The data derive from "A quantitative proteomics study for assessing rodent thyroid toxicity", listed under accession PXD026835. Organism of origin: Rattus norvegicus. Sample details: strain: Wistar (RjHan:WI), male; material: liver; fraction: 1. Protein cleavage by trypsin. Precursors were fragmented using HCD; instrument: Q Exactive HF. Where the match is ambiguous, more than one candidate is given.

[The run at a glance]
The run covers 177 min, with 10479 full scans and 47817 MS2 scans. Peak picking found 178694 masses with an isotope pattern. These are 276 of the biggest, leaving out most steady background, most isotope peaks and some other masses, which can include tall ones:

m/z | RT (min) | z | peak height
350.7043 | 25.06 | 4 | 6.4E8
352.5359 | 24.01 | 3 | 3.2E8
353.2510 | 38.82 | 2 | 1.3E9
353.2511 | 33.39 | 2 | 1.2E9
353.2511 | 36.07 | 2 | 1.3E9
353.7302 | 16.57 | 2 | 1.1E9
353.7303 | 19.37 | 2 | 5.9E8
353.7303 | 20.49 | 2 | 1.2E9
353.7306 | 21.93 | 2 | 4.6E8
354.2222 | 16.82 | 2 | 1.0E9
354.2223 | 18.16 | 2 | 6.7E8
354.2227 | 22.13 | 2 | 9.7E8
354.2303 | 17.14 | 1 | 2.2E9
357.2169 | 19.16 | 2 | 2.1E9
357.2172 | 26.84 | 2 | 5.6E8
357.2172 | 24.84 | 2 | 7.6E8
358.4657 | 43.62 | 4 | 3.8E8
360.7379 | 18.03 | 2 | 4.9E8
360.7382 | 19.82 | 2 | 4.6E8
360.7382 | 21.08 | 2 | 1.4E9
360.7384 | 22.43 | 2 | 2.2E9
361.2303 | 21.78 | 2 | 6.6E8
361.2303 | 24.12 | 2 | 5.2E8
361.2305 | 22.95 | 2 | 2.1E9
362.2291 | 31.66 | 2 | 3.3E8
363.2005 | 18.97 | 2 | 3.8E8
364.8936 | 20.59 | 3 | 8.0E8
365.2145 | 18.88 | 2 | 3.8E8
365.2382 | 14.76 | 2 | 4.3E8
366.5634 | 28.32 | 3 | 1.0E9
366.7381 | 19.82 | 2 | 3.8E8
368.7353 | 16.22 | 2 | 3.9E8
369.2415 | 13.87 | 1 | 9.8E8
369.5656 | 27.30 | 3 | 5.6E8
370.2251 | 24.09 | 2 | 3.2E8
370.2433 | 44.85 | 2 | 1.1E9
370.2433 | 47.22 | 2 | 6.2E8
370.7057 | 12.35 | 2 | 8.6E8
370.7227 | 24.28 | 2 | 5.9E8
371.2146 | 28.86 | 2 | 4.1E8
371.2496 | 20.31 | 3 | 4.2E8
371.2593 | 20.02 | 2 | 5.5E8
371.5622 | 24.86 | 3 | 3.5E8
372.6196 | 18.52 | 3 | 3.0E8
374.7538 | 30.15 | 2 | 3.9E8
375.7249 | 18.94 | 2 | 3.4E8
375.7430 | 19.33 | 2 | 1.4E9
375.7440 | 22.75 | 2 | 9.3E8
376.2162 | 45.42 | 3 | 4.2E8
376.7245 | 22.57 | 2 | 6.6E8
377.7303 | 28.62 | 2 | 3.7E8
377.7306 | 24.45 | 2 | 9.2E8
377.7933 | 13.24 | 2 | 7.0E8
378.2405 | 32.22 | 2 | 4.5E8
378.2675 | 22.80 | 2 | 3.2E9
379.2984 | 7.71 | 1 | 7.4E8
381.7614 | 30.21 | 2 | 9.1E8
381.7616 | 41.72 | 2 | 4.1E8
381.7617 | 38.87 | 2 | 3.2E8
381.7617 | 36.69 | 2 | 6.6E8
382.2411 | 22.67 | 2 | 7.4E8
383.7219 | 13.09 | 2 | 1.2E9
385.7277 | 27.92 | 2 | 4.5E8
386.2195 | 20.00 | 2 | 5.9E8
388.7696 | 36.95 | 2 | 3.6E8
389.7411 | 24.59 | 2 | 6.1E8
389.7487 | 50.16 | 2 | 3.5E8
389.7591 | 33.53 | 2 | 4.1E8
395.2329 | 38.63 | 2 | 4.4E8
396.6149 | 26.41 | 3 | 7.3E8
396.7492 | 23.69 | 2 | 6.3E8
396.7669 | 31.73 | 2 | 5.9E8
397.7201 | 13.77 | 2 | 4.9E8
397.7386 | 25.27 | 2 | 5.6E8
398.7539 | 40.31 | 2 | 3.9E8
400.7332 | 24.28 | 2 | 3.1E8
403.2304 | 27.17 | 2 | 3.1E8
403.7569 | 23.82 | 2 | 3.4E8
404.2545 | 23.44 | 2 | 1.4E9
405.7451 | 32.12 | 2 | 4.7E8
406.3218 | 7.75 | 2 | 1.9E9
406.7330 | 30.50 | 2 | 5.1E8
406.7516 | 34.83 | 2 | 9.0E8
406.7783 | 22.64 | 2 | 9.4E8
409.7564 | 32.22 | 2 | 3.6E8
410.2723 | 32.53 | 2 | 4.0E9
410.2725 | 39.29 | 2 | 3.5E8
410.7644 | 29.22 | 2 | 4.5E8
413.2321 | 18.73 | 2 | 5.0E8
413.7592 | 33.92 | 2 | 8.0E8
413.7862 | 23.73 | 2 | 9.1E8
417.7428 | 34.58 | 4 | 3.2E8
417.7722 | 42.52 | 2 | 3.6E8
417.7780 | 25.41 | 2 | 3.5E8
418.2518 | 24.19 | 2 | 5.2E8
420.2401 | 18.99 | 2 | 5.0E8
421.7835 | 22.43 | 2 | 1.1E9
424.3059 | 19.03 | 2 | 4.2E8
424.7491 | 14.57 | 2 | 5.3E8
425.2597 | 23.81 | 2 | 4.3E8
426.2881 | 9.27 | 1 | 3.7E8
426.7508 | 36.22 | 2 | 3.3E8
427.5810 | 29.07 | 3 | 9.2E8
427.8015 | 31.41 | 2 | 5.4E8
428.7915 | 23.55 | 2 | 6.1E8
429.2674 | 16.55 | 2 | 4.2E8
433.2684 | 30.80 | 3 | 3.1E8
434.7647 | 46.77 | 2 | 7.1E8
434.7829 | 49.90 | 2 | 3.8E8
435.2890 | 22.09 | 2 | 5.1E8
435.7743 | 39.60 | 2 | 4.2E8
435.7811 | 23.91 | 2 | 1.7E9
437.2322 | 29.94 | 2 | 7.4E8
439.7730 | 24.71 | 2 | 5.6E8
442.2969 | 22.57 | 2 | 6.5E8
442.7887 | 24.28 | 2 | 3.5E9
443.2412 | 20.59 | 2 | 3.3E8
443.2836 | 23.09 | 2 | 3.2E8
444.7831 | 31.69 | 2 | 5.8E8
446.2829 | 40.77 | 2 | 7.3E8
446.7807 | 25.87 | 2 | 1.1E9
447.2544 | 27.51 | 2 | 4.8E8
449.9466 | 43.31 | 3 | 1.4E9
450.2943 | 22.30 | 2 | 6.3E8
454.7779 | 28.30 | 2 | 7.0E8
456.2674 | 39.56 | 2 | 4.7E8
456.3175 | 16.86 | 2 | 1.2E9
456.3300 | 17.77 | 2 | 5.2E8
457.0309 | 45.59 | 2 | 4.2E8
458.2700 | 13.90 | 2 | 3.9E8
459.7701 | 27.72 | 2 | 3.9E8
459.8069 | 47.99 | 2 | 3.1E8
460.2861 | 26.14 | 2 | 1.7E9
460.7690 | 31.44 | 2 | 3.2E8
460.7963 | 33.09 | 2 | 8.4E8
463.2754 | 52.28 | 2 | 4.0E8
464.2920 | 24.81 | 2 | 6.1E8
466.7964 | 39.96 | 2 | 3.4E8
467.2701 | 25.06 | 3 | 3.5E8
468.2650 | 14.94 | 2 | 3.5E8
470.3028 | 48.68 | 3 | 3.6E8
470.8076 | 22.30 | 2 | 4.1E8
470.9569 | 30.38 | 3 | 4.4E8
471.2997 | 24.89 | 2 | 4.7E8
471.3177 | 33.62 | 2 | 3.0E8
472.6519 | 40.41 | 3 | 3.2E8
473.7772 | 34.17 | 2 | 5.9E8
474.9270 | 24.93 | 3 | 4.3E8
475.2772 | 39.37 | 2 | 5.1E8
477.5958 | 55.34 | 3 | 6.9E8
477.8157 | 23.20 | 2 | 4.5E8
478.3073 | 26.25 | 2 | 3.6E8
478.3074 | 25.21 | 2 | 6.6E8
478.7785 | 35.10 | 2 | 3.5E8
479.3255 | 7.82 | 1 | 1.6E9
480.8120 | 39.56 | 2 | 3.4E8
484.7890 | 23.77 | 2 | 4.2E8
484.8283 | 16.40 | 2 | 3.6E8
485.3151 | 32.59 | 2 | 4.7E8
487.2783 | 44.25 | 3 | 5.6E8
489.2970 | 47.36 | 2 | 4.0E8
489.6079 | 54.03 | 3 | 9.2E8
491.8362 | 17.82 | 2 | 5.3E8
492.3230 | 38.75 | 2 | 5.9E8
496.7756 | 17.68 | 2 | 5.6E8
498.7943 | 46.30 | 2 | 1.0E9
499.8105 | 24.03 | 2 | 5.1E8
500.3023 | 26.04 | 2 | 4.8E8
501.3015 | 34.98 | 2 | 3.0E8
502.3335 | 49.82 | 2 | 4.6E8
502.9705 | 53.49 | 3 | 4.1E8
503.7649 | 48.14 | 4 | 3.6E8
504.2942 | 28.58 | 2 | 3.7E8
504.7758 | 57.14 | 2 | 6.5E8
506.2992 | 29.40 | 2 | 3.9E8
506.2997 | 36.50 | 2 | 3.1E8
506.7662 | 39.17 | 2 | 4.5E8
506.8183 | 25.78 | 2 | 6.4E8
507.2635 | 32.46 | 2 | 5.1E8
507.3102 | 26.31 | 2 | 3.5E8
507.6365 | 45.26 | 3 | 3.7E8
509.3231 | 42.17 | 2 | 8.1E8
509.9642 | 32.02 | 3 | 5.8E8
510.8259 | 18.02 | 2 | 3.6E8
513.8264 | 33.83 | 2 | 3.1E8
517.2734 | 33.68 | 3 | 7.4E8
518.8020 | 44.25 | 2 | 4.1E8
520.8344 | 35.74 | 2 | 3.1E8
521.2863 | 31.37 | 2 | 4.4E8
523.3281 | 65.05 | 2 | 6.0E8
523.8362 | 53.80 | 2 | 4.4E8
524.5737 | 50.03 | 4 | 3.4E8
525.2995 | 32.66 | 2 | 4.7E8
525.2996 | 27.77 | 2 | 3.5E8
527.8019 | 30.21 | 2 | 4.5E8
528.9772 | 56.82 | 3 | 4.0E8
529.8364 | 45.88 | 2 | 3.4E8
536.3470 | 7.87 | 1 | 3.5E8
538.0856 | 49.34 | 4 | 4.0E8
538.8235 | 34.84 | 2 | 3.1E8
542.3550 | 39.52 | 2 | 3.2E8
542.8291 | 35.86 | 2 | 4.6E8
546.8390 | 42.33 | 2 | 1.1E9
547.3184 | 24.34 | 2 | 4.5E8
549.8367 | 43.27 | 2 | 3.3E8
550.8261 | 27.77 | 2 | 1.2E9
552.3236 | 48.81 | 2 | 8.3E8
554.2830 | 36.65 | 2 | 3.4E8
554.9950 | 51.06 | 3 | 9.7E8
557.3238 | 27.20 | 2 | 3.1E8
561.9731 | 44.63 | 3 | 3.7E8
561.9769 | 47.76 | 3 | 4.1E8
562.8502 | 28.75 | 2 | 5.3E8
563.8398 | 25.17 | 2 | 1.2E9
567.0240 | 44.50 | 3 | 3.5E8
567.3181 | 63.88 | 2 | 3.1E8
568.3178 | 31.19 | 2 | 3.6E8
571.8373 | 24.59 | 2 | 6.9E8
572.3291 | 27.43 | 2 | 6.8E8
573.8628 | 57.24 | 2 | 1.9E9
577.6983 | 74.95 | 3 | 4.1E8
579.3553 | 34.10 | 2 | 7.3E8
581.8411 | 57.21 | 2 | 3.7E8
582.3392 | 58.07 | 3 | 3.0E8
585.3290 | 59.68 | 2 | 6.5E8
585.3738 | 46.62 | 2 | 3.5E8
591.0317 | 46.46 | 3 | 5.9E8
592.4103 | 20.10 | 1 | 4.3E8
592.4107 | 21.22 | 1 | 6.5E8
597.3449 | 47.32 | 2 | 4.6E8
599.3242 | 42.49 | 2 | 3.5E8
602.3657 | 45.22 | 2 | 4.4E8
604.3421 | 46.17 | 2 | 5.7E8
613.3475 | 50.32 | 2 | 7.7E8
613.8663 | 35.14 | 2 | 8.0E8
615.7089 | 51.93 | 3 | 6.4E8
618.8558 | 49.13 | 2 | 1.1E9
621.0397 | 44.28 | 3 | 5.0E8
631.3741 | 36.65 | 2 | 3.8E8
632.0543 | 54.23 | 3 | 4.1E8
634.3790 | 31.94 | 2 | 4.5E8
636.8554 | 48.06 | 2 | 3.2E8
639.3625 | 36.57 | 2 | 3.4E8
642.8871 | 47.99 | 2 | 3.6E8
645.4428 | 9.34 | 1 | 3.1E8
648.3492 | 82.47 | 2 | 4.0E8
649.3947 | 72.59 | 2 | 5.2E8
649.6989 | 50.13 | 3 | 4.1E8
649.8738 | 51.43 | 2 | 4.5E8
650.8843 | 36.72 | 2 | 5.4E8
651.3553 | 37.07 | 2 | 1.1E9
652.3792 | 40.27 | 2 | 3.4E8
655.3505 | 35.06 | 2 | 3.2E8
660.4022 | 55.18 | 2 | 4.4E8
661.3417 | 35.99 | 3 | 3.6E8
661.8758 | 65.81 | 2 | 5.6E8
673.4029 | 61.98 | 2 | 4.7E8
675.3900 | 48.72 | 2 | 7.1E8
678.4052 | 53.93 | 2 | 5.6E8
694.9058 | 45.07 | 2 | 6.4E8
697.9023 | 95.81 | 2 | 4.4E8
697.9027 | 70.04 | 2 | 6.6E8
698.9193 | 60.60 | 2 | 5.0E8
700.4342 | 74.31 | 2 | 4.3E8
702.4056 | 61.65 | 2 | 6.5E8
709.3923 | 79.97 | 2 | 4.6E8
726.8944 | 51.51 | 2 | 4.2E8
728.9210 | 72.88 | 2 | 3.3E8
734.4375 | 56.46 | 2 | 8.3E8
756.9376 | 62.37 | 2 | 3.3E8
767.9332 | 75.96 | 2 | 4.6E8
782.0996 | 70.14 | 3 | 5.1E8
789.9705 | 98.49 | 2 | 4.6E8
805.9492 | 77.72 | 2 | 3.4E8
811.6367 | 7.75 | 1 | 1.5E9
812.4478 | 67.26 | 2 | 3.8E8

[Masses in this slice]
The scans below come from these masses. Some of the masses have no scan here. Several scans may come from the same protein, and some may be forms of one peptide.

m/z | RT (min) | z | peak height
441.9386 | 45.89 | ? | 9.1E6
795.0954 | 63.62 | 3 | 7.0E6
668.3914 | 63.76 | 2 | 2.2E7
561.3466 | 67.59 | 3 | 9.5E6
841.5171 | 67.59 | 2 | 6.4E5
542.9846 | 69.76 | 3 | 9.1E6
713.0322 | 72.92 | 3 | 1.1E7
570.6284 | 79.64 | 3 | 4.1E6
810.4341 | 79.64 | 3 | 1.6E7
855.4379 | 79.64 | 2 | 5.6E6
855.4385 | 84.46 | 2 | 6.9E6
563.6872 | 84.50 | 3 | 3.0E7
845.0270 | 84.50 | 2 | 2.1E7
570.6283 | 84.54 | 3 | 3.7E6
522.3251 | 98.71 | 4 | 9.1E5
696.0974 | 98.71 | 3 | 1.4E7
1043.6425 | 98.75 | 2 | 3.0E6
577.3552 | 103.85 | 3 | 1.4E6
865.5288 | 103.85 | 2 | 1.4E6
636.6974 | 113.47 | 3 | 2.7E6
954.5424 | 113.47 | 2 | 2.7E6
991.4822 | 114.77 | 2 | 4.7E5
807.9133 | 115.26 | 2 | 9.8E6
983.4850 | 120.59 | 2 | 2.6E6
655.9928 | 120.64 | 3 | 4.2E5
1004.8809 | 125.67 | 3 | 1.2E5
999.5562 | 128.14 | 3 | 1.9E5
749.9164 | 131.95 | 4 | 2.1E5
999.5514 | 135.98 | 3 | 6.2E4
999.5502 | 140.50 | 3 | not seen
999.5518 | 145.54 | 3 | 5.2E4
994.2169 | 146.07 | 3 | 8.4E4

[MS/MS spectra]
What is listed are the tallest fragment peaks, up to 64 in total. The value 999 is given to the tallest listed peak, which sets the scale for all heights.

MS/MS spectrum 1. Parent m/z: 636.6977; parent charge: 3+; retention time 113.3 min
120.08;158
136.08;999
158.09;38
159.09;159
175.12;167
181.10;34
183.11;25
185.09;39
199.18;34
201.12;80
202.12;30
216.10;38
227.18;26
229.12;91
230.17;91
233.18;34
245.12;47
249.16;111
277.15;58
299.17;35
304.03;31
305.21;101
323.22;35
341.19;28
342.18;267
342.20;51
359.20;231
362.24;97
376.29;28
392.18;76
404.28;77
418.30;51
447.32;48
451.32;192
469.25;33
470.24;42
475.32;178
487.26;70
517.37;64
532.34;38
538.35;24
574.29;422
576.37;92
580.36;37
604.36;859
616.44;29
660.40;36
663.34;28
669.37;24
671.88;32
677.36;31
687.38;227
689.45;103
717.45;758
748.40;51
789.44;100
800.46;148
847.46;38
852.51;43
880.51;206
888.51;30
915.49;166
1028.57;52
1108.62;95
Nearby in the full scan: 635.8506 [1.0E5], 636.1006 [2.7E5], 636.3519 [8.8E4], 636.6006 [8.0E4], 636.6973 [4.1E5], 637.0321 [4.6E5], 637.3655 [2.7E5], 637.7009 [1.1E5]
Sequences that fit:
#1 (+304.21)-GLELYLDLLSQPSR (prob. 99%)
From: Glutathione S-transferase theta-2 (Gstt2, P30713)
Ion assignments:
- y1, 175.12
- y3, 359.20
- y4, 487.26
- y5, 574.29
- y6, 687.38
- y7, 800.46
- y8, 915.49
- y9, 1028.57
- b1, 362.24
- b2, 475.32
- b3, 604.36
- b4, 717.45
- b5, 880.51
- b7, 1108.62
- y1-17, 158.09
- y2-17, 245.12
- y3-18, 341.19
- y3-17, 342.18
- y4-18, 469.25
- y4-17, 470.24
- y6-18, 669.37
- a2, 447.32
- a3, 576.37
- a4, 689.45
- a5, 852.51
- int(LS-18), 183.11
- int(PS), 185.09
- int(LL-28), 199.18
- int(LS), 201.12
- int(SQ), 216.10
- int(LL), 227.18
- int(LD), 229.12
- int(LY-28), 249.16
- int(LY), 277.15
- int(LDL), 342.20
- int(YLD), 392.18
- Y immonium, 136.08
- tag ion, 305.21

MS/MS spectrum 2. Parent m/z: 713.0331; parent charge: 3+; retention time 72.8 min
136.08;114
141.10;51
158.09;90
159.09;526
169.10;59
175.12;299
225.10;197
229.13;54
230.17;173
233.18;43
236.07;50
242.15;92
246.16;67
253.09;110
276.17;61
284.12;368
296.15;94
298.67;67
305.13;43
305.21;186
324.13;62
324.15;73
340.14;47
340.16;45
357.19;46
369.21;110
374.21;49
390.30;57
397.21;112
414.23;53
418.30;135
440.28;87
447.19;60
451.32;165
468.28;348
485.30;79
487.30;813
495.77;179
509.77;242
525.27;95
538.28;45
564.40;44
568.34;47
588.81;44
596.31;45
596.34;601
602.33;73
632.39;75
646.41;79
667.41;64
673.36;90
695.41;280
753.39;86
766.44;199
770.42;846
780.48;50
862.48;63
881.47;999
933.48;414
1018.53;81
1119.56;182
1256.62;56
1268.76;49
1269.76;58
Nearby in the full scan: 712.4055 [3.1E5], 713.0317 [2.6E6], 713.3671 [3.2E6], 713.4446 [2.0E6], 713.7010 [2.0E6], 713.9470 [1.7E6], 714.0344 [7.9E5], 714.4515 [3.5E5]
Sequences that fit:
#1 (+304.21)-YQVADHWYPADLQAR (prob. 99%)
From: Glutathione S-transferase theta-2 (Gstt2, P30713)
Ion assignments:
- y1, 175.12
- y2, 246.16
- y3, 374.21
- y4, 487.30
- y5, 602.33
- y6, 673.36
- y7, 770.42
- y8, 933.48
- y9, 1119.56
- y10, 1256.62
- b1, 468.28
- b2, 596.34
- b3, 695.41
- b4, 766.44
- b5, 881.47
- b6, 1018.53
- b6^2, 509.77
- y1-17, 158.09
- y2-17, 229.13
- y3-17, 357.19
- y7-17, 753.39
- a1, 440.28
- a2, 568.34
- a3, 667.41
- int(PA-28), 141.10
- int(PA), 169.10
- int(DH-28), 225.10
- int(LQ), 242.15
- int(DH), 253.09
- int(PAD), 284.12
- int(HW-28), 296.15
- int(ADH), 324.13
- int(HW), 324.15
- int(PADL), 397.21
- int(YPAD), 447.19
- int(PADLQ), 525.27
- int(PADLQA), 596.31
- Y immonium, 136.08
- W immonium, 159.09
- tag ion, 305.21

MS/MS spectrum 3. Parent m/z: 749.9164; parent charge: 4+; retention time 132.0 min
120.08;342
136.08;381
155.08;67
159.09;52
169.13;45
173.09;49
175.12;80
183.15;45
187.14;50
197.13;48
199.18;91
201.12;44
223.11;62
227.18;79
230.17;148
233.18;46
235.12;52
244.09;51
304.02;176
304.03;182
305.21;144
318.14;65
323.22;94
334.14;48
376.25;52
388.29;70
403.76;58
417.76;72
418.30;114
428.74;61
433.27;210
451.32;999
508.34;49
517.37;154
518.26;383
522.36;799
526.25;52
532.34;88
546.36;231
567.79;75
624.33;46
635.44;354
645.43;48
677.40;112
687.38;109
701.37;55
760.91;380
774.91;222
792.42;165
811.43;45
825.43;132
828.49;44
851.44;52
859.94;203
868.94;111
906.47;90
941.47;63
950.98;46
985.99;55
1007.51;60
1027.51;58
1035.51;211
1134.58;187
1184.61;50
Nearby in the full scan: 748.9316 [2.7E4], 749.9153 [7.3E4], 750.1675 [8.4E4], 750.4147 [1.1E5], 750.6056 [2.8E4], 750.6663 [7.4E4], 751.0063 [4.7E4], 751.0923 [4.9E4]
Sequences that fit:
#1 (+304.21)-QLMDNEVLM(+15.99)AFTSYATIILAK(+304.21) (prob. 99%)
From: Microsomal glutathione S-transferase 1 (Mgst1, P08011)
Ion assignments:
- y1, 451.32
- y2, 522.36
- y3, 635.44
- b1, 433.27
- b2, 546.36
- b3, 677.40
- b4, 792.42
- b5, 906.47
- b6, 1035.51
- b7, 1134.58
- y7-18^2, 508.34
- a6, 1007.51
- int(AT-18), 155.08
- int(AT), 173.09
- int(II-28), 199.18
- int(II), 227.18
- int(NE), 244.09
- F immonium, 120.08
- Y immonium, 136.08
- tag ion, 305.21

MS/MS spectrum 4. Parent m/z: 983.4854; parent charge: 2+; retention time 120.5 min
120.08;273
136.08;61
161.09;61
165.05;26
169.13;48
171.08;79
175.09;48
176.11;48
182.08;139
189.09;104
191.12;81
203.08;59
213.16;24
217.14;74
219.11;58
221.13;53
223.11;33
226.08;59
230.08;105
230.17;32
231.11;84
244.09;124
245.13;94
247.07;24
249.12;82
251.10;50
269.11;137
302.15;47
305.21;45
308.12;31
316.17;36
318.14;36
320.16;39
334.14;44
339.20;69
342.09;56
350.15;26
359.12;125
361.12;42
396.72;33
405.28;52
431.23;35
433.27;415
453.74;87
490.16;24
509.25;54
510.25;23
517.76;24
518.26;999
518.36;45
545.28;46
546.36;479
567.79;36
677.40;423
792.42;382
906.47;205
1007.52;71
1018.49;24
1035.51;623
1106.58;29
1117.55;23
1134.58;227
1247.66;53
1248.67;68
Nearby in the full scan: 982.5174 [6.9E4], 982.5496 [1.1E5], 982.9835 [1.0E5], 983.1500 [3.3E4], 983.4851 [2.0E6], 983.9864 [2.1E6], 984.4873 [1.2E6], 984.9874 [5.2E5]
Relative to scan 3, this peptide measures about 1030.68 Da lighter. The peaks in common include scan 3's b1, b2, b3, b4, b5, b6 and b7.
Sequences that fit:
#1 (+304.21)-QLMDNEVLMAFTSY (prob. 99%)
From: Microsomal glutathione S-transferase 1 (Mgst1, P08011)
Ion assignments:
- y1, 182.08
- y2, 269.11
- b1, 433.27
- b2, 546.36
- b3, 677.40
- b4, 792.42
- b5, 906.47
- b6, 1035.51
- b7, 1134.58
- b8, 1247.66
- y2-18, 251.10
- b6-17, 1018.49
- b7-17, 1117.55
- a1, 405.28
- a2, 518.36
- a6, 1007.52
- a7, 1106.58
- int(TS-28), 161.09
- int(TS-18), 171.08
- int(MA-28), 175.09
- int(TS), 189.09
- int(AF-28), 191.12
- int(MA), 203.08
- int(VL), 213.16
- int(LM-28), 217.14
- int(AF), 219.11
- int(FT-28), 221.13
- int(NE-18), 226.08
- int(DN), 230.08
- int(FT-18), 231.11
- int(NE), 244.09
- int(LM), 245.13
- int(MD), 247.07
- int(FT), 249.12
- int(AFT-18), 302.15
- int(LMA), 316.17
- int(AFT), 320.16
- int(MAF), 350.15
- int(DNE), 359.12
- int(MDN), 361.12
- int(MDNE), 490.16
- F immonium, 120.08
- Y immonium, 136.08
- tag ion, 305.21
- b8 iso1, 1248.67

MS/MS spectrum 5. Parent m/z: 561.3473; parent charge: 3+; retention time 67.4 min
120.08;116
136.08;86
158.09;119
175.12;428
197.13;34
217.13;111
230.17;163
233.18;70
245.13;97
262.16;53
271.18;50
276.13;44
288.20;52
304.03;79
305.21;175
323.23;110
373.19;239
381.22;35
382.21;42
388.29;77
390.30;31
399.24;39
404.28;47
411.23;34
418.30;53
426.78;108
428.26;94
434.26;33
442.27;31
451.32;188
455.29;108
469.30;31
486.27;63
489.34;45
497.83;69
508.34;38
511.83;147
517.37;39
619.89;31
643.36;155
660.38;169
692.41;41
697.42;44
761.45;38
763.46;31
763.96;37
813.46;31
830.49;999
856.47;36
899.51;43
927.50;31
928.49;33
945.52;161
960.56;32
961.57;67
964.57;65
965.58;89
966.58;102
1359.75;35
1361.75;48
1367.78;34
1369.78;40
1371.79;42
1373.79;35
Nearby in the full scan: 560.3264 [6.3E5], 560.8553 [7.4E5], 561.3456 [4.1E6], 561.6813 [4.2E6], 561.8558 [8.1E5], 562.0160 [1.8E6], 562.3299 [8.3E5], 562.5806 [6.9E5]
Sequences that fit:
#1 (+304.21)-K(+304.21)N(+0.98)GIPFQLR (prob. 99%)
From: Glutathione S-transferase theta-2 (Gstt2, P30713)
Ion assignments:
- y1, 175.12
- y2, 288.20
- y5, 660.38
- y7, 830.49
- y8, 945.52
- b2^2, 426.78
- b3^2, 455.29
- b4^2, 511.83
- y1-17, 158.09
- y2-17, 271.18
- y3-17, 399.24
- y5-17, 643.36
- y7-17, 813.46
- y8-17, 928.49
- int(PF-28), 217.13
- int(PF), 245.13
- int(FQ), 276.13
- int(PFQ), 373.19
- int(IPFQ), 486.27
- F immonium, 120.08
- tag ion, 305.21

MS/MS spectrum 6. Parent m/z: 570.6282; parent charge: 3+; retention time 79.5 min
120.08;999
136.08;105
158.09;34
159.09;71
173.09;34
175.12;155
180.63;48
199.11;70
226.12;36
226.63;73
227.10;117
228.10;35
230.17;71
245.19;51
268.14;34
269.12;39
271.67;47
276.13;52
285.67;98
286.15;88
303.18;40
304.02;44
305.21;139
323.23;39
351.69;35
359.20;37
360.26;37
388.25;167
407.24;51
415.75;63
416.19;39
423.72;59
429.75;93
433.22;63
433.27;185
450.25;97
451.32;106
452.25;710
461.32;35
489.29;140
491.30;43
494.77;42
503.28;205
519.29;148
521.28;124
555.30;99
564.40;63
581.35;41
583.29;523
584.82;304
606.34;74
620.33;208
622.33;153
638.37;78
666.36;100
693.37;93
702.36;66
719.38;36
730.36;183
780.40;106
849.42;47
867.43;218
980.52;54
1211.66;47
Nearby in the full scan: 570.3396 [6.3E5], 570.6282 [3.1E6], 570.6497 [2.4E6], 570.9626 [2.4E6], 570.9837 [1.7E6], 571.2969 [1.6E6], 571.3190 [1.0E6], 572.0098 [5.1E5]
Sequences that fit:
#1 (+304.21)-M(+15.99)MFLSSATAFQR (prob. 98%)
From: Microsomal glutathione S-transferase 1 (Mgst1, P08011)
Ion assignments:
- y1, 175.12
- y2, 303.18
- y3, 450.25
- y4, 521.28
- y5, 622.33
- y6, 693.37
- y7, 780.40
- y8, 867.43
- y9, 980.52
- b1, 452.25
- b2, 583.29
- b3, 730.36
- y1-17, 158.09
- y2-17, 286.15
- y3-17, 433.22
- y8-18, 849.42
- b2-64, 519.29
- b3-64, 666.36
- a2, 555.30
- a3, 702.36
- int(AT), 173.09
- int(FQ), 276.13
- F immonium, 120.08
- tag ion, 305.21

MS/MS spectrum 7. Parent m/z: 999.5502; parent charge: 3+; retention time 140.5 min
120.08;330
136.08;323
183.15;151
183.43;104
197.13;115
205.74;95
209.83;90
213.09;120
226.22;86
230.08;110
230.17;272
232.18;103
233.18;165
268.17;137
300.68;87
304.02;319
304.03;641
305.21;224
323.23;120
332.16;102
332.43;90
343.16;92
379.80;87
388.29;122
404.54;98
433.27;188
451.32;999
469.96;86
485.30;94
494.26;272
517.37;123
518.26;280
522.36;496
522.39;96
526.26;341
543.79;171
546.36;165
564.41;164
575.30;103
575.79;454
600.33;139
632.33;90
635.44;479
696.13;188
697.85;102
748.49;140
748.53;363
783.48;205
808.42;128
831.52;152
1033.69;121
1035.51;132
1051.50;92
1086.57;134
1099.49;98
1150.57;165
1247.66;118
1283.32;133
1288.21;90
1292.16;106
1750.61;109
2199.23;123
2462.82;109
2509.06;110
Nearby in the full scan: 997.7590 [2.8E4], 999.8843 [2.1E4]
Same neutral mass as scan 3, at another charge, but 9 min later. A modification may sit on another residue here, which would move the fragments between the two sites. Recurring here: that scan's b1, b2, y1, y2 and y3.
Sequences that fit:
#1 (+304.21)-QLM(+15.99)DNEVLMAFTSYATIILAK(+304.21) (prob. 99%)
From: Microsomal glutathione S-transferase 1 (Mgst1, P08011)
Ion assignments:
- y1, 451.32
- y2, 522.36
- y3, 635.44
- y4, 748.53
- y7, 1033.69
- b1, 433.27
- b2, 546.36
- b4, 808.42
- b6, 1051.50
- b7, 1150.57
- b7-64, 1086.57
- int(NEV), 343.16
- F immonium, 120.08
- Y immonium, 136.08
- tag ion, 305.21

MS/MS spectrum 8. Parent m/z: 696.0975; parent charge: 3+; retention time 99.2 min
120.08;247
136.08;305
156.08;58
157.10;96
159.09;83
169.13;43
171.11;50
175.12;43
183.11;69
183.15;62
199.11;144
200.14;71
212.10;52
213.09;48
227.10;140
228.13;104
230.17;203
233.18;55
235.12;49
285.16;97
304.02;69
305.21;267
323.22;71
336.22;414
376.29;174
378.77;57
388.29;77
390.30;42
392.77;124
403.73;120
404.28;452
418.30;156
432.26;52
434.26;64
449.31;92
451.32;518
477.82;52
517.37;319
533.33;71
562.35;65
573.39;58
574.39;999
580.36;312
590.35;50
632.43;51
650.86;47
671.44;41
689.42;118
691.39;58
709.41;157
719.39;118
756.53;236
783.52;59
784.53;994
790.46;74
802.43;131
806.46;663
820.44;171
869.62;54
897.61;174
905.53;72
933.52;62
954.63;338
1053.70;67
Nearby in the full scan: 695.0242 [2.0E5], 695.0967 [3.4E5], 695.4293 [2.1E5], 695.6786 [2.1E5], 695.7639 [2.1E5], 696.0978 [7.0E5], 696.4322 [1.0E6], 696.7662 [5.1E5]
Sequences that fit:
#1 (+304.21)-VLGPLIGVQVPEEK(+304.21) (prob. 99%)
From: Glutathione S-transferase theta-2 (Gstt2, P30713)
Ion assignments:
- y1, 451.32
- y2, 580.36
- y3, 709.41
- y4, 806.46
- y4^2, 403.73
- y5, 905.53
- b1, 404.28
- b2, 517.37
- b3, 574.39
- b4, 671.44
- b5, 784.53
- b6, 897.61
- b7, 954.63
- b8, 1053.70
- y2-18, 562.35
- y3-18, 691.39
- a1, 376.29
- a5, 756.53
- a6, 869.62
- int(GV), 157.10
- int(LG), 171.11
- int(PE-28), 199.11
- int(VQ-28), 200.14
- int(PE), 227.10
- int(VQ), 228.13
- int(GVQ), 285.16
- tag ion, 305.21

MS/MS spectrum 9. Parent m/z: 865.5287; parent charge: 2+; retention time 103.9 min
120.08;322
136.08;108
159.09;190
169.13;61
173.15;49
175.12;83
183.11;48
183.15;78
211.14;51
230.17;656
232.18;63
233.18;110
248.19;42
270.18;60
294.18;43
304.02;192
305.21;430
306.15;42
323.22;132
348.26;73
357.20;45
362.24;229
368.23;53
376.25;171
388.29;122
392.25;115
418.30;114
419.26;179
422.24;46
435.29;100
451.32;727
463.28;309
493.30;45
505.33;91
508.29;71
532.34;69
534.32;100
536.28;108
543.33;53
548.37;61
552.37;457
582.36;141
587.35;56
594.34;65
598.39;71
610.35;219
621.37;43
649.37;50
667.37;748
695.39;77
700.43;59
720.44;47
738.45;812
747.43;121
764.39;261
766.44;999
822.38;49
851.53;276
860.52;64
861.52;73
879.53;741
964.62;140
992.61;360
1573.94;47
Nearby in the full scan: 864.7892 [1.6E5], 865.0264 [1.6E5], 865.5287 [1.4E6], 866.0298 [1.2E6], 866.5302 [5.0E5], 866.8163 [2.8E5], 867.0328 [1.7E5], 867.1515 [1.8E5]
Sequences that fit:
#1 (+304.21)-GTFGVLLWTK(+304.21) (prob. 99%)
From: Glutathione S-transferase theta-2 (Gstt2, P30713)
Ion assignments:
- y1, 451.32
- y2, 552.37
- y3, 738.45
- y4, 851.53
- y5, 964.62
- y6^2, 532.34
- b1, 362.24
- b2, 463.28
- b3, 610.35
- b4, 667.37
- b5, 766.44
- b6, 879.53
- b7, 992.61
- y3-18, 720.44
- b4-18, 649.37
- b6-18, 861.52
- a2, 435.29
- a3, 582.36
- int(GVL), 270.18
- int(TFG), 306.15
- F immonium, 120.08
- W immonium, 159.09
- tag ion, 305.21

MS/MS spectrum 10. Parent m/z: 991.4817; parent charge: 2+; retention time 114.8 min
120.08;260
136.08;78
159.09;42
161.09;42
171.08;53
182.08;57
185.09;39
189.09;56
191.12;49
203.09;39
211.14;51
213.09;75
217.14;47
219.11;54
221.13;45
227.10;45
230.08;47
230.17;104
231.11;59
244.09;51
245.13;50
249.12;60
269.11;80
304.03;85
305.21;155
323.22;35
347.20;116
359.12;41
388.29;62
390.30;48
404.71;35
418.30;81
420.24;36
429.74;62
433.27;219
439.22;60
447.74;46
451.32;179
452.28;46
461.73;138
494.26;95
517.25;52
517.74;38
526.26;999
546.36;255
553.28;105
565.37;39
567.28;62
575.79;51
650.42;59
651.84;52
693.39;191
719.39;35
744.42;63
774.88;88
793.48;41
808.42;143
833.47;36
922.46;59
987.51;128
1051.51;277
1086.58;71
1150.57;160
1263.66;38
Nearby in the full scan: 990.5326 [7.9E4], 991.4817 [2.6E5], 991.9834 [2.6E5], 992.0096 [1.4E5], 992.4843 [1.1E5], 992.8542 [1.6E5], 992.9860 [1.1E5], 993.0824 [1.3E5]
Against scan 4, the neutral mass is about 15.99 Da heavier. Shared peaks include that scan's b1, b2, y1 and y2. Moved by the same mass: scan 4's b3 to 693.39, b4 to 808.42, b5 to 922.46, b6 to 1051.51, b7 to 1150.57.
Sequences that fit:
#1 (+304.21)-QLM(+15.99)DNEVLMAFTSY (prob. 99%)
From: Microsomal glutathione S-transferase 1 (Mgst1, P08011)
Ion assignments:
- y1, 182.08
- y2, 269.11
- b1, 433.27
- b2, 546.36
- b3, 693.39
- b4, 808.42
- b5, 922.46
- b6, 1051.51
- b7, 1150.57
- b8, 1263.66
- b4-64, 744.42
- b6-64, 987.51
- b7-64, 1086.58
- int(DNE), 359.12
- F immonium, 120.08
- Y immonium, 136.08
- tag ion, 305.21

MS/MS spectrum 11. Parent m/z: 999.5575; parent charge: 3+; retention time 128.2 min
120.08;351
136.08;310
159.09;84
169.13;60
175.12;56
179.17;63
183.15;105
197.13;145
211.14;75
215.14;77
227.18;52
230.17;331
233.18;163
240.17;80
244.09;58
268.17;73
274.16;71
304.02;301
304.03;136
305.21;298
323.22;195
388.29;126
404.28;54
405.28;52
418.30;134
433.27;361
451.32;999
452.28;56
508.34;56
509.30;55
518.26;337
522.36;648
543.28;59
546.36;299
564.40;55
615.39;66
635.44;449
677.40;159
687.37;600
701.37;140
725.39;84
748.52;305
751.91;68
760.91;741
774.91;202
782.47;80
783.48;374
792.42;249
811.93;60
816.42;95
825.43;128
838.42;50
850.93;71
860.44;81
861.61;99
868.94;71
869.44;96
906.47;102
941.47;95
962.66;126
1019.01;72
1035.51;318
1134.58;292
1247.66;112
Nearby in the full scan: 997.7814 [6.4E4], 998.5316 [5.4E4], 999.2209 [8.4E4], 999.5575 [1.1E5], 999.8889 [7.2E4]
The same neutral mass as scan 3, in a different charge state, but 4 min earlier. Recurring here: that scan's b3, b4, b5, b6, b7, y1, y2 and y3.
Sequences that fit:
#1 (+304.21)-QLMDNEVLM(+15.99)AFTSYATIILAK(+304.21) (prob. 90%)
From: Microsomal glutathione S-transferase 1 (Mgst1, P08011)
Ion assignments:
- y1, 451.32
- y2, 522.36
- y3, 635.44
- y4, 748.52
- y5, 861.61
- y6, 962.66
- b1, 433.27
- b2, 546.36
- b3, 677.40
- b4, 792.42
- b5, 906.47
- b6, 1035.51
- b7, 1134.58
- b8, 1247.66
- y7-18^2, 508.34
- a1, 405.28
- int(TI-18), 197.13
- int(TI), 215.14
- int(II), 227.18
- int(NE), 244.09
- F immonium, 120.08
- Y immonium, 136.08
- tag ion, 305.21

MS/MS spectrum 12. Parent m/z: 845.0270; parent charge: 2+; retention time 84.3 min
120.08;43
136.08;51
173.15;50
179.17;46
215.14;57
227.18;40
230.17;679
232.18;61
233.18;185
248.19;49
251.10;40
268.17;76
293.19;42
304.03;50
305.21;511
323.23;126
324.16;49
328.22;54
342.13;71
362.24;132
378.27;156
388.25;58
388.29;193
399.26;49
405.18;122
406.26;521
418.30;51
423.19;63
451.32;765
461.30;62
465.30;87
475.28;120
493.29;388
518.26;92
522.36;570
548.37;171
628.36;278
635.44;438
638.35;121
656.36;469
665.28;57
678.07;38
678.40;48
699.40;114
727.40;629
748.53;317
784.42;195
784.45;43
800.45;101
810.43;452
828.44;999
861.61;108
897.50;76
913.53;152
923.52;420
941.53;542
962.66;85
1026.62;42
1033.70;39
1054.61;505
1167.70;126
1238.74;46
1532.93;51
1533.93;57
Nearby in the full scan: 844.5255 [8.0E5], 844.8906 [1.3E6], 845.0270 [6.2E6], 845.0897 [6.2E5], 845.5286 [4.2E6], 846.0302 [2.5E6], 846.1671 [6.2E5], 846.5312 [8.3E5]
Relative to scan 7, this peptide measures about 1307.59 Da lighter. Recurring here: that scan's y1, y2, y3, y4 and y7.
Sequences that fit:
#1 (+304.21)-TSYATIILAK(+304.21) (prob. 99%)
From: Microsomal glutathione S-transferase 1 (Mgst1, P08011)
Ion assignments:
- y1, 451.32
- y2, 522.36
- y3, 635.44
- y4, 748.53
- y5, 861.61
- y6, 962.66
- y7, 1033.70
- b1, 406.26
- b2, 493.29
- b3, 656.36
- b4, 727.40
- b5, 828.44
- b6, 941.53
- b7, 1054.61
- b8, 1167.70
- b9, 1238.74
- b2-18, 475.28
- b3-18, 638.35
- b5-18, 810.43
- b6-18, 923.52
- a1, 378.27
- a2, 465.30
- a3, 628.36
- a4, 699.40
- a5, 800.45
- a6, 913.53
- a7, 1026.62
- int(TI), 215.14
- int(II), 227.18
- int(SY), 251.10
- int(TII), 328.22
- int(ATII), 399.26
- int(SYAT), 423.19
- Y immonium, 136.08
- tag ion, 305.21

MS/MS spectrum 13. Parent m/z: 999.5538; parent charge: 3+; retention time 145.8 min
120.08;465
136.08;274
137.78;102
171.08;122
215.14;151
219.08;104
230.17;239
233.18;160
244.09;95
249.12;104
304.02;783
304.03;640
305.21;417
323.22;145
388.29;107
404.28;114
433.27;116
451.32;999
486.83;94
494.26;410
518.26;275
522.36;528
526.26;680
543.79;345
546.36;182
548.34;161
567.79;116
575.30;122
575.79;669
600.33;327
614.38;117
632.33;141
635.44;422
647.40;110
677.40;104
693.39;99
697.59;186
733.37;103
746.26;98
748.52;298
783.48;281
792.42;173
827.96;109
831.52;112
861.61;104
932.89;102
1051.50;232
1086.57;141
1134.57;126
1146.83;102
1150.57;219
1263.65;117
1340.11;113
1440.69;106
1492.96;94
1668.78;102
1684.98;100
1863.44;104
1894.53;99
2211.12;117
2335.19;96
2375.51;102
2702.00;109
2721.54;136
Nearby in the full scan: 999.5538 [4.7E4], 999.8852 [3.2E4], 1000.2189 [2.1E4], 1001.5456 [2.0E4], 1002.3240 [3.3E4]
Same neutral mass as scan 3, at another charge, but 14 min later. A modification may sit on another residue here, which would move the fragments between the two sites. The peaks in common include that scan's b1, b2, y1, y2 and y3.
Sequences that fit:
#1 (+304.21)-QLM(+15.99)DNEVLMAFTSYATIILAK(+304.21) (prob. 99%)
From: Microsomal glutathione S-transferase 1 (Mgst1, P08011)
Ion assignments:
- y1, 451.32
- y2, 522.36
- y3, 635.44
- y4, 748.52
- y5, 861.61
- b1, 433.27
- b2, 546.36
- b3, 693.39
- b6, 1051.50
- b7, 1150.57
- b8, 1263.65
- b7-64, 1086.57
- F immonium, 120.08
- Y immonium, 136.08
- tag ion, 305.21

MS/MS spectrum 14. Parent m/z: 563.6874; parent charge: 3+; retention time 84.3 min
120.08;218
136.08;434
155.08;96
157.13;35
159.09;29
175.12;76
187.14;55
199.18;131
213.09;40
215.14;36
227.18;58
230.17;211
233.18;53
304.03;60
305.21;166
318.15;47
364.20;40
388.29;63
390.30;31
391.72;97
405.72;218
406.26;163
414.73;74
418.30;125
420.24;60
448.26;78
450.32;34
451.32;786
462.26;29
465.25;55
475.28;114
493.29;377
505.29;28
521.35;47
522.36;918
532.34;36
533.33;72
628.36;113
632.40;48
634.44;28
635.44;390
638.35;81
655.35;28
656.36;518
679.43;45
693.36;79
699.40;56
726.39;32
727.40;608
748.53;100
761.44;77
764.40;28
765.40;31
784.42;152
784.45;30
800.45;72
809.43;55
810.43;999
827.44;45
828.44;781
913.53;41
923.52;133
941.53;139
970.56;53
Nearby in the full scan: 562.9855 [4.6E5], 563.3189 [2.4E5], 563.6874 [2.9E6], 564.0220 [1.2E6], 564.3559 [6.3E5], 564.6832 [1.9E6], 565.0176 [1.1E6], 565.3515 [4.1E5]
Same neutral mass as scan 12, in a different charge state and at about the same time. The peaks in common include scan 12's b3, b4, b5, b6, y1, y2, y3 and y4.
Sequences that fit:
#1 (+304.21)-TSYATIILAK(+304.21) (prob. 99%)
From: Microsomal glutathione S-transferase 1 (Mgst1, P08011)
Ion assignments:
- y1, 451.32
- y2, 522.36
- y3, 635.44
- y4, 748.53
- b1, 406.26
- b2, 493.29
- b3, 656.36
- b4, 727.40
- b5, 828.44
- b6, 941.53
- b2-18, 475.28
- b3-18, 638.35
- b5-18, 810.43
- b6-18, 923.52
- a3, 628.36
- a4, 699.40
- a5, 800.45
- a6, 913.53
- int(TI-28), 187.14
- int(II-28), 199.18
- int(TI), 215.14
- int(II), 227.18
- Y immonium, 136.08
- tag ion, 305.21

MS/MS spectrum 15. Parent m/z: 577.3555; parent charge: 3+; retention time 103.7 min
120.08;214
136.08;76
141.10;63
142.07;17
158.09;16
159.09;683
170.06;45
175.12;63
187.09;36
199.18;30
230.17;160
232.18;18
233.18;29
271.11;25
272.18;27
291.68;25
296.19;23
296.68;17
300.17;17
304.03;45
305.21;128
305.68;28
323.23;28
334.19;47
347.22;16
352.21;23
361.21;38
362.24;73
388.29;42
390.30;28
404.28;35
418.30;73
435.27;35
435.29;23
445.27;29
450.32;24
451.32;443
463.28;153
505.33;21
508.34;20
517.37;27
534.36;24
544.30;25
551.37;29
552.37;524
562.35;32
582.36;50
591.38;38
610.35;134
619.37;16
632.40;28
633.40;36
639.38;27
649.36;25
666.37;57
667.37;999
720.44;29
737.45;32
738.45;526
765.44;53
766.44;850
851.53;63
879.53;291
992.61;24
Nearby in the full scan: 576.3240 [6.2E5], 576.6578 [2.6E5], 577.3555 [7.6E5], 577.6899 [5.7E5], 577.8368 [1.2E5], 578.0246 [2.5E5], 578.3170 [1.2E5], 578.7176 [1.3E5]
The same neutral mass as scan 9, at another charge and at about the same time. Shared peaks include that scan's b4, b5, b6, b7, y1, y2, y3 and y4.
Sequences that fit:
#1 (+304.21)-GTFGVLLWTK(+304.21) (prob. 99%)
From: Glutathione S-transferase theta-2 (Gstt2, P30713)
Ion assignments:
- y1, 451.32
- y2, 552.37
- y3, 738.45
- y4, 851.53
- b1, 362.24
- b2, 463.28
- b3, 610.35
- b4, 667.37
- b5, 766.44
- b6, 879.53
- b7, 992.61
- y2-18, 534.36
- y3-18, 720.44
- y3-17^2, 361.21
- b2-18, 445.27
- b4-18, 649.36
- a2, 435.29
- a3, 582.36
- a4, 639.38
- int(LW-28), 272.18
- int(LW), 300.17
- F immonium, 120.08
- W immonium, 159.09
- tag ion, 305.21

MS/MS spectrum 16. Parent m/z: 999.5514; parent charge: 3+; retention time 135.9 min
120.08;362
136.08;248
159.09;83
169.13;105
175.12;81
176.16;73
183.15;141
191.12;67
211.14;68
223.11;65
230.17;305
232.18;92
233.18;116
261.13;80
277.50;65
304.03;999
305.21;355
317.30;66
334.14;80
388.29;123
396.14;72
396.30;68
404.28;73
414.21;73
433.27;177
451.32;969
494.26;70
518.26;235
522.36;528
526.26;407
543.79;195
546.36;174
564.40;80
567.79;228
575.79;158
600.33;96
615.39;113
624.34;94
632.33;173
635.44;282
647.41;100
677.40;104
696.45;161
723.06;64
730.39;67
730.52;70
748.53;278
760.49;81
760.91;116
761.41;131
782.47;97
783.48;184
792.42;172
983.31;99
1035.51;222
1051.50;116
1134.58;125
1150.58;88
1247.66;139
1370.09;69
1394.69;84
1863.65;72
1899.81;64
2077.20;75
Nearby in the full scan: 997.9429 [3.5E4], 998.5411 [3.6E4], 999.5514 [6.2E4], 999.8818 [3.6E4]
Same precursor as scan 7, but 5 min earlier. A modification may sit on another residue here, which would move the fragments between the two sites. The peaks in common include scan 7's b1, b2, y1, y2, y3 and y4.
Sequences that fit:
#1 (+304.21)-QLMDNEVLM(+15.99)AFTSYATIILAK(+304.21) (prob. 99%)
From: Microsomal glutathione S-transferase 1 (Mgst1, P08011)
Ion assignments:
- y1, 451.32
- y2, 522.36
- y3, 635.44
- y4, 748.53
- b1, 433.27
- b2, 546.36
- b3, 677.40
- b4, 792.42
- b6, 1035.51
- b7, 1134.58
- b8, 1247.66
- b9, 1394.69
- y4-18, 730.52
- F immonium, 120.08
- Y immonium, 136.08
- tag ion, 305.21

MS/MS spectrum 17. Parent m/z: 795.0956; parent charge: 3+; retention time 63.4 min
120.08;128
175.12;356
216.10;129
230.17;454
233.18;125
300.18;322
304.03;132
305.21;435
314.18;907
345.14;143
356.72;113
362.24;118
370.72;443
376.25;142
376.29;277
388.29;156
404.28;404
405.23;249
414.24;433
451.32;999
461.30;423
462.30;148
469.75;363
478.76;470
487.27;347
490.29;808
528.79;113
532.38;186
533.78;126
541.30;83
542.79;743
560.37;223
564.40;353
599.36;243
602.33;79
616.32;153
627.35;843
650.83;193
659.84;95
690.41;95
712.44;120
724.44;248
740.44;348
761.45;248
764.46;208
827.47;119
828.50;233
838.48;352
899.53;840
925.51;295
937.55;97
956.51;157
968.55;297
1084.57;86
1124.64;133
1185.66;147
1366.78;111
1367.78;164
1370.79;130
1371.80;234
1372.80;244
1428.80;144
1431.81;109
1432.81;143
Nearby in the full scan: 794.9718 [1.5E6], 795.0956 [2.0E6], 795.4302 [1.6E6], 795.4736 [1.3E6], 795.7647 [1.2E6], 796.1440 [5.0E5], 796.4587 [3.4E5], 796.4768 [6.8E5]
Sequences that fit:
#1 (+304.21)-GQHLSEQFSQVNC(+57.02)LK(+304.21) (prob. 99%)
From: Glutathione S-transferase theta-2 (Gstt2, P30713)
Ion assignments:
- y1, 451.32
- y2, 564.40
- y3, 724.44
- y4, 838.48
- y5, 937.55
- b1, 362.24
- b2, 490.29
- b3, 627.35
- b3^2, 314.18
- b4, 740.44
- b4^2, 370.72
- b5, 827.47
- b5^2, 414.24
- b6, 956.51
- b6^2, 478.76
- b7, 1084.57
- b7^2, 542.79
- b8^2, 616.32
- b9^2, 659.84
- b5-18^2, 405.23
- b6-18^2, 469.75
- b7-18^2, 533.78
- b9-18^2, 650.83
- a2, 462.30
- a3, 599.36
- a4, 712.44
- int(SQ), 216.10
- int(SEQ), 345.14
- F immonium, 120.08
- tag ion, 305.21

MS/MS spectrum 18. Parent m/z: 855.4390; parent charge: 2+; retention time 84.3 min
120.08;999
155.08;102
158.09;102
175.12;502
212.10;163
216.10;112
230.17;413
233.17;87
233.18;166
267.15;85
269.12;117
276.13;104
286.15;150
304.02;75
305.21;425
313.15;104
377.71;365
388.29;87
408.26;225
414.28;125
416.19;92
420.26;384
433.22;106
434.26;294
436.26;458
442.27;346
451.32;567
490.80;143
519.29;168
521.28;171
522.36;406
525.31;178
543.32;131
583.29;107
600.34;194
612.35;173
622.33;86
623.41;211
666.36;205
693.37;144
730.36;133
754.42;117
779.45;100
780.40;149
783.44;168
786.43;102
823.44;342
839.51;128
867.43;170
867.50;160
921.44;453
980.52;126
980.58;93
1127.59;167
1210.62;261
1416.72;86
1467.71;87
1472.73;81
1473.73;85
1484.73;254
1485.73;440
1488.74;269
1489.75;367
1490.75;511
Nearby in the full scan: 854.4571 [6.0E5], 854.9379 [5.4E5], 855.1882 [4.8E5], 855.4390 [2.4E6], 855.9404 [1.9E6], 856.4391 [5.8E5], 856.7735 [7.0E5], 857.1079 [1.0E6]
Same neutral mass as scan 6, in a different charge state, but 5 min later. A modification may sit on another residue here, which would move the fragments between the two sites. Shared peaks include that scan's b3, y1, y4, y5, y6, y7, y8 and y9.
Sequences that fit:
#1 (+304.21)-MM(+15.99)FLSSATAFQR (prob. 95%)
From: Microsomal glutathione S-transferase 1 (Mgst1, P08011)
Ion assignments:
- y1, 175.12
- y4, 521.28
- y5, 622.33
- y6, 693.37
- y7, 780.40
- y8, 867.43
- y9, 980.52
- y10, 1127.59
- b1, 436.26
- b2, 583.29
- b3, 730.36
- y1-17, 158.09
- y2-17, 286.15
- y3-17, 433.22
- y11-64, 1210.62
- b2-64, 519.29
- b3-64, 666.36
- b4-64, 779.45
- a1, 408.26
- precursor-64^2, 823.44
- F immonium, 120.08
- tag ion, 305.21

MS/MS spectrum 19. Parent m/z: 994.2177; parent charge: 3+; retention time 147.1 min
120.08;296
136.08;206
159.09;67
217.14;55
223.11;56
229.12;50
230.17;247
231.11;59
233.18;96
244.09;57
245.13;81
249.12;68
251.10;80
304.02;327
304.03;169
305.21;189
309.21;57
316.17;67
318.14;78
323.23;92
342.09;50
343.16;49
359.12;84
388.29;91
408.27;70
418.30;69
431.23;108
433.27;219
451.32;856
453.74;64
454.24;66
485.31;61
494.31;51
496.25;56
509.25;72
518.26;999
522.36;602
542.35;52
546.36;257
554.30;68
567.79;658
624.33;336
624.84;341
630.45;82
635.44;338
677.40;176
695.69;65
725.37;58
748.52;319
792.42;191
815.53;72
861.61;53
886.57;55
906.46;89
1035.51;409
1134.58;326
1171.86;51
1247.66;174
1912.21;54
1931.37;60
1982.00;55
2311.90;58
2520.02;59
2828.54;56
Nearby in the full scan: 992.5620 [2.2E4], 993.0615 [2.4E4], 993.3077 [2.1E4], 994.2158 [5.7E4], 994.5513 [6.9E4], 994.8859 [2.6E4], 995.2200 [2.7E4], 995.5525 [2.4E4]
Compared with scan 7, this peptide measures about 16.00 Da lighter. The peaks in common include that scan's b1, b2, y1, y2, y3 and y4. Moved by the same mass: scan 7's b4 to 792.42, b6 to 1035.51, b7 to 1134.58.
Sequences that fit:
#1 (+304.21)-QLMDNEVLMAFTSYATIILAK(+304.21) (prob. 99%)
From: Microsomal glutathione S-transferase 1 (Mgst1, P08011)
Ion assignments:
- y1, 451.32
- y2, 522.36
- y3, 635.44
- y4, 748.52
- y5, 861.61
- b1, 433.27
- b2, 546.36
- b3, 677.40
- b4, 792.42
- b5, 906.46
- b6, 1035.51
- b7, 1134.58
- b8, 1247.66
- int(LM-28), 217.14
- int(SY-28), 223.11
- int(EV), 229.12
- int(FT-18), 231.11
- int(NE), 244.09
- int(LM), 245.13
- int(FT), 249.12
- int(SY), 251.10
- int(LMA), 316.17
- int(NEV), 343.16
- int(DNE), 359.12
- F immonium, 120.08
- Y immonium, 136.08
- tag ion, 305.21

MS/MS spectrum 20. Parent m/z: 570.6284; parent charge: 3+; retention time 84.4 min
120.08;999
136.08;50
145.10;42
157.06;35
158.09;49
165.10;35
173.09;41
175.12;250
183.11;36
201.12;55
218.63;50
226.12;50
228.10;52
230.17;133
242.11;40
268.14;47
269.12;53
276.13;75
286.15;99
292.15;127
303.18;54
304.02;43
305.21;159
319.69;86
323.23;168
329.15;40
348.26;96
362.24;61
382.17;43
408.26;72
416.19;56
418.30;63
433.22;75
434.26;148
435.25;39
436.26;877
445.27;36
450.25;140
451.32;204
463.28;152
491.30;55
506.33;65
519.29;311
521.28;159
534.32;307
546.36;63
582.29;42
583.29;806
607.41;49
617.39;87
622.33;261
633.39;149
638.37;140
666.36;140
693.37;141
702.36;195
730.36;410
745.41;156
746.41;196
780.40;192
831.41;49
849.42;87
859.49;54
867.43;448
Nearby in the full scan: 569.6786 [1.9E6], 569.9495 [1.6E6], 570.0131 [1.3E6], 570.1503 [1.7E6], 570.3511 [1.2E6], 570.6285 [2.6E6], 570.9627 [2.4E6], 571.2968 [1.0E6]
The same neutral mass as scan 18, at another charge and at about the same time. Recurring here: that scan's b2, b3, y1, y4, y5, y6, y7 and y8.
Sequences that fit:
#1 (+304.21)-MM(+15.99)FLSSATAFQR (prob. 98%)
From: Microsomal glutathione S-transferase 1 (Mgst1, P08011)
Ion assignments:
- y1, 175.12
- y2, 303.18
- y3, 450.25
- y4, 521.28
- y5, 622.33
- y6, 693.37
- y7, 780.40
- y8, 867.43
- b1, 436.26
- b2, 583.29
- b3, 730.36
- y1-17, 158.09
- y2-17, 286.15
- y3-17, 433.22
- y8-18, 849.42
- b2-64, 519.29
- b3-64, 666.36
- a1, 408.26
- a3, 702.36
- int(AT-28), 145.10
- int(AT), 173.09
- int(LS-18), 183.11
- int(LS), 201.12
- int(FQ), 276.13
- F immonium, 120.08
- tag ion, 305.21

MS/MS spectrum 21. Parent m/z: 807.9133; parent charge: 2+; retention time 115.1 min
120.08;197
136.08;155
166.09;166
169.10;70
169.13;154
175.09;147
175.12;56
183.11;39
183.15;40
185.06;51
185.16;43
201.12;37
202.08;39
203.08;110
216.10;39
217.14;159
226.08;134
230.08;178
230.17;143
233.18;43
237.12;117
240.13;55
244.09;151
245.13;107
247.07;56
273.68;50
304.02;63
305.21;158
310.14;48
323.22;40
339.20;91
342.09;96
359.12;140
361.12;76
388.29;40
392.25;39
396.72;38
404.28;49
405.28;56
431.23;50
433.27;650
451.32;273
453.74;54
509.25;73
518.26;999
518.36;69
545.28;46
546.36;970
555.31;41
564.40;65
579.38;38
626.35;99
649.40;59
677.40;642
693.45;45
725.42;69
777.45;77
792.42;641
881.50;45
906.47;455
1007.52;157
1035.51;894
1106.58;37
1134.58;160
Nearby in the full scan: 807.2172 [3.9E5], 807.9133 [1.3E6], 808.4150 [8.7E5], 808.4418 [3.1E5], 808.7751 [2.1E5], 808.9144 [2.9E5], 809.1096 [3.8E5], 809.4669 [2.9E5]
Compared with scan 4, this peptide measures about 351.14 Da lighter. Recurring here: scan 4's b1, b2, b3, b4, b5, b6 and b7.
Sequences that fit:
#1 (+304.21)-QLMDNEVLMAF (prob. 99%)
From: Microsomal glutathione S-transferase 1 (Mgst1, P08011)
Ion assignments:
- y1, 166.09
- y2, 237.12
- b1, 433.27
- b2, 546.36
- b3, 677.40
- b4, 792.42
- b5, 906.47
- b6, 1035.51
- b7, 1134.58
- a1, 405.28
- a2, 518.36
- a3, 649.40
- a6, 1007.52
- a7, 1106.58
- int(MA-28), 175.09
- int(DN-28), 202.08
- int(MA), 203.08
- int(NE-28), 216.10
- int(LM-28), 217.14
- int(NE-18), 226.08
- int(DN), 230.08
- int(NE), 244.09
- int(LM), 245.13
- int(MD), 247.07
- int(DNE), 359.12
- int(MDN), 361.12
- F immonium, 120.08
- tag ion, 305.21

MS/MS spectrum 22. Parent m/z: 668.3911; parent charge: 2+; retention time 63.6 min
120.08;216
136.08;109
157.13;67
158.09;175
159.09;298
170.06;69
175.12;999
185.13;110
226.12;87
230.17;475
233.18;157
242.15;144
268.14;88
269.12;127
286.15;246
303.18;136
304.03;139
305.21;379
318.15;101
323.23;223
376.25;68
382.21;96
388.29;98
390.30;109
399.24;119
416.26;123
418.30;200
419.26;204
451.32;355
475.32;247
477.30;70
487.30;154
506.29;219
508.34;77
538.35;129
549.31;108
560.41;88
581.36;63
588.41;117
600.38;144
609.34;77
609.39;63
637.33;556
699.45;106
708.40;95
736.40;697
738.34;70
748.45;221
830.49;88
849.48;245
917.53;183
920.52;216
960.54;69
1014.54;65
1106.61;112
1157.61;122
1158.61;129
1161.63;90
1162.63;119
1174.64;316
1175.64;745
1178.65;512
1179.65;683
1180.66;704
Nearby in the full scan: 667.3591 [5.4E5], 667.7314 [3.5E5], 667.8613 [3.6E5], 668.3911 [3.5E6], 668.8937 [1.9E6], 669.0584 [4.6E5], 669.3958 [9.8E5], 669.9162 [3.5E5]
Sequences that fit:
#1 (+304.21)-NSMVLALQR (prob. 99%)
From: Glutathione S-transferase theta-2 (Gstt2, P30713)
Ion assignments:
- y1, 175.12
- y2, 303.18
- y3, 416.26
- y4, 487.30
- y5, 600.38
- y6, 699.45
- y7, 830.49
- y8, 917.53
- b1, 419.26
- b2, 506.29
- b3, 637.33
- b4, 736.40
- b5, 849.48
- b6, 920.52
- y1-17, 158.09
- y2-17, 286.15
- y3-17, 399.24
- a3, 609.34
- a4, 708.40
- int(SMV), 318.15
- tag ion, 305.21

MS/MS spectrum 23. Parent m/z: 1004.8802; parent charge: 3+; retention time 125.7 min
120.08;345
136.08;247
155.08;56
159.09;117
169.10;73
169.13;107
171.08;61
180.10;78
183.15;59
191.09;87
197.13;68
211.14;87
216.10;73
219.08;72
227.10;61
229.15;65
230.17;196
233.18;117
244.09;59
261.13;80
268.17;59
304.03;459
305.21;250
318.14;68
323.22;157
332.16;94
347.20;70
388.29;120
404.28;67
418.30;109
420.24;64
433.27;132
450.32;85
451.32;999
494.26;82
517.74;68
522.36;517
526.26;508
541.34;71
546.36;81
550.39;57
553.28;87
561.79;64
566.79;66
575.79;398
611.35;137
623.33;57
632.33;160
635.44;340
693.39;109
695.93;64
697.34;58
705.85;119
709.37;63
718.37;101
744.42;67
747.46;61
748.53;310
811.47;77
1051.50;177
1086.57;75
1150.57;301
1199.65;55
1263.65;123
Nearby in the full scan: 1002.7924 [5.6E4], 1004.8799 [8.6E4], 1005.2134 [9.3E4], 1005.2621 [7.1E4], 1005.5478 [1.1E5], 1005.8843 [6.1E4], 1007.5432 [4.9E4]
Relative to scan 11, this peptide measures about 15.97 Da heavier. The peaks in common include that scan's b1, b2, y1, y2, y3 and y4. Moved by the same mass: scan 11's b8 to 1263.65.
Sequences that fit:
#1 (+304.21)-QLM(+15.99)DNEVLM(+15.99)AFTSYATIILAK(+304.21) (prob. 99%)
From: Microsomal glutathione S-transferase 1 (Mgst1, P08011)
Ion assignments:
- y1, 451.32
- y2, 522.36
- y3, 635.44
- y4, 748.53
- b1, 433.27
- b2, 546.36
- b3, 693.39
- b6, 1051.50
- b7, 1150.57
- b8, 1263.65
- b4-64, 744.42
- b7-64, 1086.57
- b8-64, 1199.65
- int(LM(+15.99)A), 332.16
- F immonium, 120.08
- Y immonium, 136.08
- tag ion, 305.21

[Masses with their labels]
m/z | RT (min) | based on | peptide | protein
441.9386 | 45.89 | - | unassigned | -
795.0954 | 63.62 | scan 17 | (+304.21)-GQHLSEQFSQVNC(+57.02)LK(+304.21) | Gstt2
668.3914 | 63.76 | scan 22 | (+304.21)-NSMVLALQR | Gstt2
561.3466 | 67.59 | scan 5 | (+304.21)-K(+304.21)N(+0.98)GIPFQLR | Gstt2
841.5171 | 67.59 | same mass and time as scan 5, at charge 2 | (+304.21)-K(+304.21)N(+0.98)GIPFQLR | Gstt2
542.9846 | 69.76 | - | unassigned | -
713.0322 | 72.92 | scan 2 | (+304.21)-YQVADHWYPADLQAR | Gstt2
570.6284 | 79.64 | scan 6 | (+304.21)-M(+15.99)MFLSSATAFQR | Mgst1
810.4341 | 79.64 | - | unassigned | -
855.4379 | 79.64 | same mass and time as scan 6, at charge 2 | (+304.21)-M(+15.99)MFLSSATAFQR | Mgst1
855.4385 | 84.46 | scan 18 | (+304.21)-MM(+15.99)FLSSATAFQR | Mgst1
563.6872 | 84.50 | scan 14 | (+304.21)-TSYATIILAK(+304.21) | Mgst1
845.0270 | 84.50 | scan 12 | (+304.21)-TSYATIILAK(+304.21) | Mgst1
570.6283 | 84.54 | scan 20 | (+304.21)-MM(+15.99)FLSSATAFQR | Mgst1
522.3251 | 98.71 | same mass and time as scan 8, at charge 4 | (+304.21)-VLGPLIGVQVPEEK(+304.21) | Gstt2
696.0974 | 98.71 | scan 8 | (+304.21)-VLGPLIGVQVPEEK(+304.21) | Gstt2
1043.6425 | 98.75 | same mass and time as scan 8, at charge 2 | (+304.21)-VLGPLIGVQVPEEK(+304.21) | Gstt2
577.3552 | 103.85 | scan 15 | (+304.21)-GTFGVLLWTK(+304.21) | Gstt2
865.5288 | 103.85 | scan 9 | (+304.21)-GTFGVLLWTK(+304.21) | Gstt2
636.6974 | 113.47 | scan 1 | (+304.21)-GLELYLDLLSQPSR | Gstt2
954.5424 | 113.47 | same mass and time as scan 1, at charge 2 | (+304.21)-GLELYLDLLSQPSR | Gstt2
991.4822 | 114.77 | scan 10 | (+304.21)-QLM(+15.99)DNEVLMAFTSY | Mgst1
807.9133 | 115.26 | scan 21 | (+304.21)-QLMDNEVLMAF | Mgst1
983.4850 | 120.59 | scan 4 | (+304.21)-QLMDNEVLMAFTSY | Mgst1
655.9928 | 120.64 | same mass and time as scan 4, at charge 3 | (+304.21)-QLMDNEVLMAFTSY | Mgst1
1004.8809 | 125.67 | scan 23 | (+304.21)-QLM(+15.99)DNEVLM(+15.99)AFTSYATIILAK(+304.21) | Mgst1
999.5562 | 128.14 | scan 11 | (+304.21)-QLMDNEVLM(+15.99)AFTSYATIILAK(+304.21) | Mgst1
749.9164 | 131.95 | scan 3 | (+304.21)-QLMDNEVLM(+15.99)AFTSYATIILAK(+304.21) | Mgst1
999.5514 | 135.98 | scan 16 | (+304.21)-QLMDNEVLM(+15.99)AFTSYATIILAK(+304.21) | Mgst1
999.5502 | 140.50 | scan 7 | (+304.21)-QLM(+15.99)DNEVLMAFTSYATIILAK(+304.21) | Mgst1
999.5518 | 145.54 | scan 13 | (+304.21)-QLM(+15.99)DNEVLMAFTSYATIILAK(+304.21) | Mgst1
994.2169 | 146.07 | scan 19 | (+304.21)-QLMDNEVLMAFTSYATIILAK(+304.21) | Mgst1

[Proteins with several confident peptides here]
- Scans 1, 2, 5, 8, 9, 15, 17 and 22: 7 peptides of Glutathione S-transferase theta-2 (Gstt2, P30713). These scans cover residues 2-15, 23-31, 38-52, 78-92, 108-131 and 137-145 of its 244 residues.
- Scans 3, 4, 6, 7, 10, 11, 12, 13, 14, 16, 18, 19, 20, 21 and 23: 5 peptides of Microsomal glutathione S-transferase 1 (Mgst1, P08011). These scans cover residues 6-38 of its 155 residues.